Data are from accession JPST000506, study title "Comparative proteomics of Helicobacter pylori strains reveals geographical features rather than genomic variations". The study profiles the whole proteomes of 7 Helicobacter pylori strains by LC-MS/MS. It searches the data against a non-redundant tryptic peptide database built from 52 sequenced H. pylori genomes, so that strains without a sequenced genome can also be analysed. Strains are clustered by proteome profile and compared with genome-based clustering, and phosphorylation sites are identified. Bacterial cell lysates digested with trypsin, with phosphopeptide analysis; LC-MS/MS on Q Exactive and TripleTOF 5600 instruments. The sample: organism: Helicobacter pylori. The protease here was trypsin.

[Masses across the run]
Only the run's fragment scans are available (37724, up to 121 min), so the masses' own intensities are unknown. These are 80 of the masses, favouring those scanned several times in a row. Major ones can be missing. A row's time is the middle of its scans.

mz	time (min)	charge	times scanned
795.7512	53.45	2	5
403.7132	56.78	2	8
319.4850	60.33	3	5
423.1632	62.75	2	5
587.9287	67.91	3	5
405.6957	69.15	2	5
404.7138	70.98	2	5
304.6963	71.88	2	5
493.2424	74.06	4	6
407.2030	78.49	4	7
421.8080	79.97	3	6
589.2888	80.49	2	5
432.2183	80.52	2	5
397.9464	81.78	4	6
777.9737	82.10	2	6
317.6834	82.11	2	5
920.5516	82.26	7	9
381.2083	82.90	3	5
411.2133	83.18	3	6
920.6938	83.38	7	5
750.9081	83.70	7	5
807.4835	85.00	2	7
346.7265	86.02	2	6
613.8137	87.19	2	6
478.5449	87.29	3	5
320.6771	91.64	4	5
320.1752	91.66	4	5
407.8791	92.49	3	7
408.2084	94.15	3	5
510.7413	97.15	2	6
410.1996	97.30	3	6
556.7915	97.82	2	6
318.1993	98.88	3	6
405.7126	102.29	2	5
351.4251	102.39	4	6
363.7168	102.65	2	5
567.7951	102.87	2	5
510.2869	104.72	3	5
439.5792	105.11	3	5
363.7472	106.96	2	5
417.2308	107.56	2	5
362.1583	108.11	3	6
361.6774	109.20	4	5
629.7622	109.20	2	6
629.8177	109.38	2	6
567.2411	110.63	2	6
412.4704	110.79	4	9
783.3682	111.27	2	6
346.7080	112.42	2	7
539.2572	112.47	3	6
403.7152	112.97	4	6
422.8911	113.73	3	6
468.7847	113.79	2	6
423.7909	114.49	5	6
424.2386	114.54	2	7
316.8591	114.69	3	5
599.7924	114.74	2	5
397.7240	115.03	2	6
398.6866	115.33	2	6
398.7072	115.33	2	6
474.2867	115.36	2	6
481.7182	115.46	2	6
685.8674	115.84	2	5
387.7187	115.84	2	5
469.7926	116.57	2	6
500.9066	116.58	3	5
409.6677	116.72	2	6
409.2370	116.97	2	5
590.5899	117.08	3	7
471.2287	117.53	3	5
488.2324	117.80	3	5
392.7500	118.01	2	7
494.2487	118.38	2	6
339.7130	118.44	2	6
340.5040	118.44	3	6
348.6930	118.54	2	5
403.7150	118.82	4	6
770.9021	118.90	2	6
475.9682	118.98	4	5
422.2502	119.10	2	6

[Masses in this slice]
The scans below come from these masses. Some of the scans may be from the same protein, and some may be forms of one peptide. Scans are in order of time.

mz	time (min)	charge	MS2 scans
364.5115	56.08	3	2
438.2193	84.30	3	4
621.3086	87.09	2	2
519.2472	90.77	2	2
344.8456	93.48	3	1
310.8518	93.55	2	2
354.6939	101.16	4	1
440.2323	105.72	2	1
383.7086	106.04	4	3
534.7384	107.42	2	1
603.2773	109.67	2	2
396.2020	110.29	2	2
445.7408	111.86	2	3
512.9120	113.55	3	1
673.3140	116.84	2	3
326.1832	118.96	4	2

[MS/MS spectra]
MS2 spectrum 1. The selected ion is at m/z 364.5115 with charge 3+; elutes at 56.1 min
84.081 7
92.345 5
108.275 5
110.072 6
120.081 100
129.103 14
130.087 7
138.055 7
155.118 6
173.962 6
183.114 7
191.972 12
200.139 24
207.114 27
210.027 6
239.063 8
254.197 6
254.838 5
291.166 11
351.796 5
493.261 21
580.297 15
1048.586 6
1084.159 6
Call: no reliable match

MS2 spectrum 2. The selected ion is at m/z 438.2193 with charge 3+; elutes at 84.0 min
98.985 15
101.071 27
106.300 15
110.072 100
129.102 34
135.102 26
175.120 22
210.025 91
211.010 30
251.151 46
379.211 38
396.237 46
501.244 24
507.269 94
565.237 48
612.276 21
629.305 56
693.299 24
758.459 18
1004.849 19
Call: HLQQLQNM(ox)ER (prob. 99%)
Peak annotations:
* 175.120 = y1
* 565.237 = y4
* 693.299 = y5
* 251.151 = b2
* 379.211 = b3
* 507.269 = b4
* 501.244 = y4-CH4SO
* 629.305 = y5-CH4SO
* 101.071 = Q immonium
* 110.072 = H immonium

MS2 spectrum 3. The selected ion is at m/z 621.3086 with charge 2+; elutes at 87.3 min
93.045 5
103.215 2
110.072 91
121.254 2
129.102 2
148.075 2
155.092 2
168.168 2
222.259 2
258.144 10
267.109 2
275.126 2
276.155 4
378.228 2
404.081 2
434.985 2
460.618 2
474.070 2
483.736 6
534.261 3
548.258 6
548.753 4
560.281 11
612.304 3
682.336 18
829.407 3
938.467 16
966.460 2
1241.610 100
Call: no reliable match

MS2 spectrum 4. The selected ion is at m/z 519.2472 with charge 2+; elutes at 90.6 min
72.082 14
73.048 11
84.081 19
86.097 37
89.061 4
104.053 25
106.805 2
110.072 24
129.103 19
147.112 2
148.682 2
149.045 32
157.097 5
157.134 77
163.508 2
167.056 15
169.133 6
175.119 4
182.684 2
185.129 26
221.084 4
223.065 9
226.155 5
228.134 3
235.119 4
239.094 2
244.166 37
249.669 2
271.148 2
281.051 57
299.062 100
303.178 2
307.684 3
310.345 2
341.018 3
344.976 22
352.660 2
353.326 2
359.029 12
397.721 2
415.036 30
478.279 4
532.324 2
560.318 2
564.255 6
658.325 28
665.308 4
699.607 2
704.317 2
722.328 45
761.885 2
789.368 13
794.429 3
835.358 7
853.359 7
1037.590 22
Call: ALMGTNM(ox)QR (prob. 99%)
Peak annotations:
* 175.119 = y1
* 303.178 = y2
* 564.255 = y4
* 665.308 = y5
* 722.328 = y6
* 853.359 = y7
* 185.129 = b2
* 658.325 = y6-CH4SO
* 704.317 = y6-H2O
* 352.660 = y6-H2O^2
* 789.368 = y7-CH4SO
* 835.358 = y7-H2O
* 157.134 = a2
* 86.097 = L/I immonium
* 104.053 = M immonium

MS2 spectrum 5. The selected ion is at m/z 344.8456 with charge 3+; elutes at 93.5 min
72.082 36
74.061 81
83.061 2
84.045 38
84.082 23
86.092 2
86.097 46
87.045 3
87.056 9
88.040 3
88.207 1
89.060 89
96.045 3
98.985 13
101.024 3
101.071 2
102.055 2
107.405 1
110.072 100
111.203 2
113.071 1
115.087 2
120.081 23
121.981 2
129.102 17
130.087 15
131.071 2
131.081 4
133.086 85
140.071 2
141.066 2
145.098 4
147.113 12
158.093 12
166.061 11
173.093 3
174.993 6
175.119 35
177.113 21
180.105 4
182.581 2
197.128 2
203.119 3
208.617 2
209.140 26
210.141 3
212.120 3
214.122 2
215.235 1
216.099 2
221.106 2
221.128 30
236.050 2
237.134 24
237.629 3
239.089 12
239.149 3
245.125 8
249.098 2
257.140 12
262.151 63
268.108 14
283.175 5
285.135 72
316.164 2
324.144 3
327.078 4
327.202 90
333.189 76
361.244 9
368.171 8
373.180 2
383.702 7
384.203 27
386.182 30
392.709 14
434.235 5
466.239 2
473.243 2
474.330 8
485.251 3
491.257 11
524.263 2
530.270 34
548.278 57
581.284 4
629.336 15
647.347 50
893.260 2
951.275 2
Call: TFHVGGTASR (prob. 99%)
Peak annotations:
* 175.119 = y1
* 262.151 = y2
* 333.189 = y3
* 434.235 = y4
* 491.257 = y5
* 548.278 = y6
* 647.347 = y7
* 392.709 = y8^2
* 466.239 = y9^2
* 386.182 = b3
* 485.251 = b4
* 158.093 = y1-NH3
* 245.125 = y2-NH3
* 316.164 = y3-NH3
* 208.617 = y4-H2O^2
* 473.243 = y5-H2O
* 530.270 = y6-H2O
* 629.336 = y7-H2O
* 383.702 = y8-H2O^2
* 368.171 = b3-H2O
* 524.263 = b5-H2O
* 581.284 = b6-H2O
* 74.061 = a1
* 221.128 = a2
* 145.098 = int. TA-CO
* 173.093 = int. TA
* 209.140 = int. HV-CO
* 216.099 = int. GGT
* 237.134 = int. HV
* 257.140 = int. FH-CO
* 285.135 = int. FH
* 384.203 = int. FHV
* 72.082 = V immonium
* 110.072 = H immonium
* 120.081 = F immonium
* 210.141 = int. HV-CO isotope

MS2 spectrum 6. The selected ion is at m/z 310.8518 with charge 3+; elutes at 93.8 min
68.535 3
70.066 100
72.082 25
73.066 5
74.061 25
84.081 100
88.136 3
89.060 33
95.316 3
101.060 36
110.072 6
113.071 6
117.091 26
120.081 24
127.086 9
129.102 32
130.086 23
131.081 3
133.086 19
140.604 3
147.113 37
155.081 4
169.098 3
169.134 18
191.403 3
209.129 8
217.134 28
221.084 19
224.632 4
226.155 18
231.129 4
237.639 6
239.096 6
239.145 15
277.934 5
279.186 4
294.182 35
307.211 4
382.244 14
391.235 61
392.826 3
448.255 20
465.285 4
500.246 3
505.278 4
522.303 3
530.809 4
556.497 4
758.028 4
Call: KPVGTGPFK (prob. 95%)
Peak annotations:
* 147.113 = y1
* 74.061 = y1^2
* 294.182 = y2
* 391.235 = y3
* 448.255 = y4
* 224.632 = y4^2
* 226.155 = b2
* 382.244 = b4
* 129.102 = y1-H2O
* 130.086 = y1-NH3
* 209.129 = b2-NH3
* 307.211 = b3-H2O
* 465.285 = b5-H2O
* 522.303 = b6-H2O
* 127.086 = int. GP-CO
* 155.081 = int. GP
* 70.066 = P immonium
* 72.082 = V immonium
* 84.081 = K-NH3 immonium
* 120.081 = F immonium

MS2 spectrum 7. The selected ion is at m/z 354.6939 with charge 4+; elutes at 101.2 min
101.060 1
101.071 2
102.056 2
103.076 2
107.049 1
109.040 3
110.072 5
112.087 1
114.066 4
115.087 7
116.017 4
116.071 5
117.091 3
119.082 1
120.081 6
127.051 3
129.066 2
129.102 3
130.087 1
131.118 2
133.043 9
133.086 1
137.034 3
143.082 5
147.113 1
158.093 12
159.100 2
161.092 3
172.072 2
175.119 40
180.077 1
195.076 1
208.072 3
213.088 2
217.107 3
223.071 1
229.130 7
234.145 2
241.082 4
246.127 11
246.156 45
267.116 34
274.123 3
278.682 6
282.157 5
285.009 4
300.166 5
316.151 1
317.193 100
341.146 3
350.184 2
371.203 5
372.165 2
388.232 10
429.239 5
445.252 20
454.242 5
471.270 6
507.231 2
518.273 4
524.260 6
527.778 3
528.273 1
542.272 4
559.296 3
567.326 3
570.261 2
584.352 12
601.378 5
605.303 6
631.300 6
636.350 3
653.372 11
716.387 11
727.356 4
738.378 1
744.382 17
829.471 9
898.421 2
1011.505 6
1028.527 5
Call: KRGEIC(cam)INGAAAR (prob. 99%)
Peak annotations:
* 175.119 = y1
* 246.156 = y2
* 317.193 = y3
* 159.100 = y3^2
* 388.232 = y4
* 445.252 = y5
* 559.296 = y6
* 471.270 = b4
* 584.352 = b5
* 744.382 = b6
* 429.239 = b7^2
* 1028.527 = b9
* 158.093 = y1-NH3
* 229.130 = y2-NH3
* 300.166 = y3-NH3
* 371.203 = y4-NH3
* 542.272 = y6-NH3
* 454.242 = b4-NH3
* 567.326 = b5-NH3
* 727.356 = b6-NH3
* 1011.505 = b9-NH3
* 716.387 = a6
* 101.071 = int. GA-CO
* 115.087 = int. AA-CO
* 129.066 = int. GA
* 143.082 = int. AA
* 172.072 = int. NG
* 246.127 = int. IC(cam)-CO
* 274.123 = int. IC(cam)
* 102.056 = E immonium
* 112.087 = R-NH3 immonium
* 133.043 = C(cam) immonium

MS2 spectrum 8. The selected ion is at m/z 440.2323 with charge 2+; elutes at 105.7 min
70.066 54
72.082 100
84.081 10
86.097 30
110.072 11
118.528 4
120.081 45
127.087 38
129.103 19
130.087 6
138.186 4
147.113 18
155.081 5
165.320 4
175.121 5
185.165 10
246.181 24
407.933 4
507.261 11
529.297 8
Call: unidentified

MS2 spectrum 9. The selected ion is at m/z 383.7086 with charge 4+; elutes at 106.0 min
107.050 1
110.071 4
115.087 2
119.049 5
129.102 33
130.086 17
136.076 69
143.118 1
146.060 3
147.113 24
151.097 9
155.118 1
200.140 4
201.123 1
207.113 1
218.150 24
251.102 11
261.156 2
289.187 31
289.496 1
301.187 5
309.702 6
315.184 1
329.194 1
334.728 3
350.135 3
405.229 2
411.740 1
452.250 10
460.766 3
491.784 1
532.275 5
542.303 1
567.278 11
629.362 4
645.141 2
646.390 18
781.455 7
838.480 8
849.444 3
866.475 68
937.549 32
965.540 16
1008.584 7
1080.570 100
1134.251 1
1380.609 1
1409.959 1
Call: VRRPHYGVDYAAK (prob. 99%)
Peak annotations:
* 147.113 = y1
* 218.150 = y2
* 289.187 = y3
* 452.250 = y4
* 567.278 = y5
* 646.390 = b5
* 405.229 = b6^2
* 866.475 = b7
* 289.496 = b7^3
* 965.540 = b8
* 1080.570 = b9
* 129.102 = y1-H2O
* 130.086 = y1-NH3
* 200.140 = y2-H2O
* 201.123 = y2-NH3
* 629.362 = b5-NH3
* 315.184 = b5-NH3^2
* 849.444 = b7-NH3
* 532.275 = b9-NH3^2
* 838.480 = a7
* 937.549 = a8
* 350.135 = int. DYA
* 110.071 = H immonium
* 136.076 = Y immonium

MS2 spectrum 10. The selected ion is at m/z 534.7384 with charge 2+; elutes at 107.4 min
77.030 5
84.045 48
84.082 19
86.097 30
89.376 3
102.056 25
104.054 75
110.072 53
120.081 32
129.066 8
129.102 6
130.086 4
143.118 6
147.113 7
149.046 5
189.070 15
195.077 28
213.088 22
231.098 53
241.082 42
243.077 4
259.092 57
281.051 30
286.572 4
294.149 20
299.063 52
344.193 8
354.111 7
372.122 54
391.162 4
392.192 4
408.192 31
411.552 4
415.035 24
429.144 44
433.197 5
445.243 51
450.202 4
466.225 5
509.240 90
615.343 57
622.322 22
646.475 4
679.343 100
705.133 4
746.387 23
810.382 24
Call: EEMGLTNM(ox)K (prob. 99%)
Peak annotations:
* 147.113 = y1
* 294.149 = y2
* 408.192 = y3
* 509.240 = y4
* 622.322 = y5
* 679.343 = y6
* 810.382 = y7
* 259.092 = b2
* 129.102 = y1-H2O
* 130.086 = y1-NH3
* 344.193 = y3-CH4SO
* 391.162 = y3-NH3
* 445.243 = y4-CH4SO
* 615.343 = y6-CH4SO
* 746.387 = y7-CH4SO
* 241.082 = b2-H2O
* 372.122 = b3-H2O
* 429.144 = b4-H2O
* 102.056 = a1
* 231.098 = a2
* 189.070 = int. MG
* 84.045 = E-H2O immonium
* 84.082 = K-NH3 immonium
* 86.097 = L/I immonium
* 104.054 = M immonium

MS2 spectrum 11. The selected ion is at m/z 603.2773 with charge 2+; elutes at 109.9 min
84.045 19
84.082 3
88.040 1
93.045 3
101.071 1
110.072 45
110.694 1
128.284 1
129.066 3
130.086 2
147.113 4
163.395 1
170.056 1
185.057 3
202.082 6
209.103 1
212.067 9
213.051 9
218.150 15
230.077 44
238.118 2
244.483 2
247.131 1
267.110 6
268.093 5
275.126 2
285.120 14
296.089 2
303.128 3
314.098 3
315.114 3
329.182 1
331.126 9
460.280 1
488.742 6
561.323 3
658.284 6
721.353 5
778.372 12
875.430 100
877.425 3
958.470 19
Call: DNTPGC(cam)TLEAK (prob. 99%)
Peak annotations:
* 147.113 = y1
* 218.150 = y2
* 460.280 = y4
* 561.323 = y5
* 721.353 = y6
* 778.372 = y7
* 875.430 = y8
* 488.742 = y9^2
* 230.077 = b2
* 331.126 = b3
* 130.086 = y1-NH3
* 329.182 = y3-H2O
* 958.470 = y9-H2O
* 212.067 = b2-H2O
* 213.051 = b2-NH3
* 314.098 = b3-NH3
* 88.040 = a1
* 202.082 = a2
* 303.128 = a3
* 315.114 = int. PGC(cam)
* 658.284 = int. PGC(cam)TLE
* 84.045 = E-H2O immonium
* 84.082 = K-NH3 immonium

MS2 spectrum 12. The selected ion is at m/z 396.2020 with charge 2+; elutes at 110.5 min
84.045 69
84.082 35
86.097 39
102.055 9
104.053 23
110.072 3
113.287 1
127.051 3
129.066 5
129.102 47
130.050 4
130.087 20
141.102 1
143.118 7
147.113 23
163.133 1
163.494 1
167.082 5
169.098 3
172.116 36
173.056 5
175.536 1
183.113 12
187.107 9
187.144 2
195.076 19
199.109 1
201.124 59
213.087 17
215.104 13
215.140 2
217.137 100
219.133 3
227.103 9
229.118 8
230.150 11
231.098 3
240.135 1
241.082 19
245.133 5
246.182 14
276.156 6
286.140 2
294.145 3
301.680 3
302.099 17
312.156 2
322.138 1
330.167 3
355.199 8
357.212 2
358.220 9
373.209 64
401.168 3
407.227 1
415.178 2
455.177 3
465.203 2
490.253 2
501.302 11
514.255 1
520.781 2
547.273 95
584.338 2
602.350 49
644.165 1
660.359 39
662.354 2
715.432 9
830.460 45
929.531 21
Call: MIGDEVK (prob. 95%)
Peak annotations:
* 147.113 = y1
* 246.182 = y2
* 490.253 = y4
* 547.273 = y5
* 660.359 = y6
* 245.133 = b2
* 129.102 = y1-H2O
* 130.087 = y1-NH3
* 357.212 = y3-H2O
* 217.137 = a2
* 286.140 = int. IGD
* 302.099 = int. GDE
* 401.168 = int. GDEV
* 84.045 = E-H2O immonium
* 84.082 = K-NH3 immonium
* 86.097 = L/I immonium
* 102.055 = E immonium
* 104.053 = M immonium

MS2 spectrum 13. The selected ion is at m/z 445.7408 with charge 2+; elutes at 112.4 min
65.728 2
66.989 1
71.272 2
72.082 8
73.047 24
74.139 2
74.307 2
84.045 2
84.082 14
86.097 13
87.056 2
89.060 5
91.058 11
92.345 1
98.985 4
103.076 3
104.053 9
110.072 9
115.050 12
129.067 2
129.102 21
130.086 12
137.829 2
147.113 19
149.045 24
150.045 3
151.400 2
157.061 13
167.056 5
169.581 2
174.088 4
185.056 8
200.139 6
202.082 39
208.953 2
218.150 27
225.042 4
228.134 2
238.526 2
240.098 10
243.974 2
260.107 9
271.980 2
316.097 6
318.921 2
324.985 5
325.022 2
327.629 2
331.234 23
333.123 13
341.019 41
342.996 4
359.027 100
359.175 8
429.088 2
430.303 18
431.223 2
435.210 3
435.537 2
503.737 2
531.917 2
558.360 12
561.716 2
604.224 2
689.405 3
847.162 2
Call: SNMQVLAK (prob. 99%)
Peak annotations:
* 147.113 = y1
* 218.150 = y2
* 331.234 = y3
* 430.303 = y4
* 558.360 = y5
* 689.405 = y6
* 202.082 = b2
* 333.123 = b3
* 129.102 = y1-H2O
* 130.086 = y1-NH3
* 200.139 = y2-H2O
* 185.056 = b2-NH3
* 316.097 = b3-NH3
* 174.088 = a2
* 359.175 = int. MQV
* 72.082 = V immonium
* 84.045 = Q-NH3 immonium
* 84.082 = K-NH3 immonium
* 86.097 = L/I immonium
* 87.056 = N immonium
* 104.053 = M immonium

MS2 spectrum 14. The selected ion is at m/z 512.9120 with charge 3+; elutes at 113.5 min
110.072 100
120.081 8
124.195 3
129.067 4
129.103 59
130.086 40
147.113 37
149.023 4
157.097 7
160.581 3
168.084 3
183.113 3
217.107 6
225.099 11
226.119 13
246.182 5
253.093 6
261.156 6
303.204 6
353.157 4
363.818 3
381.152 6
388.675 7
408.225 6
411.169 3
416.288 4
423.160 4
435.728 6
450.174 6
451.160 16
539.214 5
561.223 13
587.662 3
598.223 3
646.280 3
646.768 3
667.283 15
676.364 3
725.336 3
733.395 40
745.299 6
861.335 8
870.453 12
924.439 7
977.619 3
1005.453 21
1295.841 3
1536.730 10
Call: GADHSAQHGMELGVK (prob. 99%)
Peak annotations:
* 147.113 = y1
* 246.182 = y2
* 303.204 = y3
* 416.288 = y4
* 676.364 = y6
* 733.395 = y7
* 870.453 = y8
* 435.728 = y8^2
* 129.067 = b2
* 381.152 = b4
* 539.214 = b6
* 667.283 = b7
* 561.223 = b11^2
* 646.280 = b13^2
* 129.103 = y1-H2O
* 130.086 = y1-NH3
* 450.174 = b5-H2O
* 353.157 = a4
* 1536.730 = precursor
* 157.097 = int. GV
* 225.099 = int. HS
* 253.093 = int. DH
* 110.072 = H immonium

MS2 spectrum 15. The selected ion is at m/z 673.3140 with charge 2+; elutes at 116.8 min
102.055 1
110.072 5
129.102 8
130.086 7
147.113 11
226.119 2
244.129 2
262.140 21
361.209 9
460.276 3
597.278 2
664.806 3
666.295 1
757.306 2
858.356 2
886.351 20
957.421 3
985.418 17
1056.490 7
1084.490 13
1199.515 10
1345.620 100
Call: RYYGGC(cam)EVVDK (prob. 99%)
Peak annotations:
* 147.113 = y1
* 262.140 = y2
* 361.209 = y3
* 460.276 = y4
* 597.278 = b5
* 757.306 = b6
* 886.351 = b7
* 985.418 = b8
* 1084.490 = b9
* 1199.515 = b10
* 129.102 = y1-H2O
* 130.086 = y1-NH3
* 244.129 = y2-H2O
* 858.356 = a7
* 957.421 = a8
* 1056.490 = a9
* 664.806 = precursor-NH3^2
* 1345.620 = precursor
* 102.055 = E immonium

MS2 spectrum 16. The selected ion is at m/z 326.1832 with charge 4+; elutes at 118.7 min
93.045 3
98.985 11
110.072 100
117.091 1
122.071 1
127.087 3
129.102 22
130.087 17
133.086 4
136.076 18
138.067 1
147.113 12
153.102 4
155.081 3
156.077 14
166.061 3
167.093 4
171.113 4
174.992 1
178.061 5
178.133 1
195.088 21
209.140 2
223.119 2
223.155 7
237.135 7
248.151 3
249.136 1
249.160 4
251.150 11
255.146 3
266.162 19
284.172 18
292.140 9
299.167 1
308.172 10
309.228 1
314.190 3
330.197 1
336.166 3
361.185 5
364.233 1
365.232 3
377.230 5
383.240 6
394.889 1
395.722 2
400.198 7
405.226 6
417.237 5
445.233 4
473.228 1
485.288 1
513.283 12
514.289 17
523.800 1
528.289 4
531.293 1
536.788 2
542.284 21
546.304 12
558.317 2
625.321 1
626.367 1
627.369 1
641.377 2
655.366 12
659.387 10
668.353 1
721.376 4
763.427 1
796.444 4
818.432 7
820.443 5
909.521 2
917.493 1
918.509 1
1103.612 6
Call: TPGHLHLYVHK (prob. 99%)
Peak annotations:
* 147.113 = y1
* 284.172 = y2
* 383.240 = y3
* 546.304 = y4
* 659.387 = y5
* 330.197 = y5^2
* 796.444 = y6
* 909.521 = y7
* 523.800 = y8^2
* 1103.612 = y9
* 129.102 = y1-H2O
* 130.087 = y1-NH3
* 266.162 = y2-H2O
* 365.232 = y3-H2O
* 528.289 = y4-H2O
* 625.321 = b6-H2O
* 171.113 = a2
* 292.140 = int. PGH
* 308.172 = int. GHL
* 364.233 = int. LHL
* 400.198 = int. YVH
* 405.226 = int. PGHL
* 445.233 = int. GHLH
* 513.283 = int. HLYV
* 542.284 = int. PGHLH
* 655.366 = int. PGHLHL
* 110.072 = H immonium
* 136.076 = Y immonium

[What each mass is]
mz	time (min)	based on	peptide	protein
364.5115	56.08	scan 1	unassigned	-
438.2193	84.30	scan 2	HLQQLQNM(ox)ER	Replicative DNA helicase (A0A6F8EFF1)
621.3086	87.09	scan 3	unassigned	-
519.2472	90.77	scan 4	ALMGTNM(ox)QR	rpoBC
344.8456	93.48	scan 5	TFHVGGTASR	rpoBC
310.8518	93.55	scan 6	KPVGTGPFK	ABC transporter substrate-binding protein (A0A7K1NYG6)
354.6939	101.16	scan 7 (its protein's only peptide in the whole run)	KRGEIC(cam)INGAAAR	panD (rests on one peptide)
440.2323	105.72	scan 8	unassigned	-
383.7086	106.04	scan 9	VRRPHYGVDYAAK	csd1
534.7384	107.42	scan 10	EEMGLTNM(ox)K	ppsA
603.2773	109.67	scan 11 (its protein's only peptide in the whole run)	DNTPGC(cam)TLEAK	bcp (rests on one peptide)
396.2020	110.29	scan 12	MIGDEVK	trpB
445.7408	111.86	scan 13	SNMQVLAK	glyA
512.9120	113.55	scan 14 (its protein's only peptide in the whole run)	GADHSAQHGMELGVK	Outer membrane protein (A0AAC8MZ80) (rests on one peptide)
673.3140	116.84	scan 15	RYYGGC(cam)EVVDK	glyA
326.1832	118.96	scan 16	TPGHLHLYVHK	DUF1882 domain-containing protein (A0A1A9H603)

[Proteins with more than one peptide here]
- Scans 4 and 5: 2 peptides of Bifunctional DNA-directed RNA polymerase subunit beta-beta' (rpoBC, O25806). These scans cover residues 693-701 and 2299-2308 of its 2890 residues.
- Scans 13 and 15: 2 peptides of Serine hydroxymethyltransferase (glyA, P56089). These scans cover residues 60-70 and 288-295 of its 416 residues.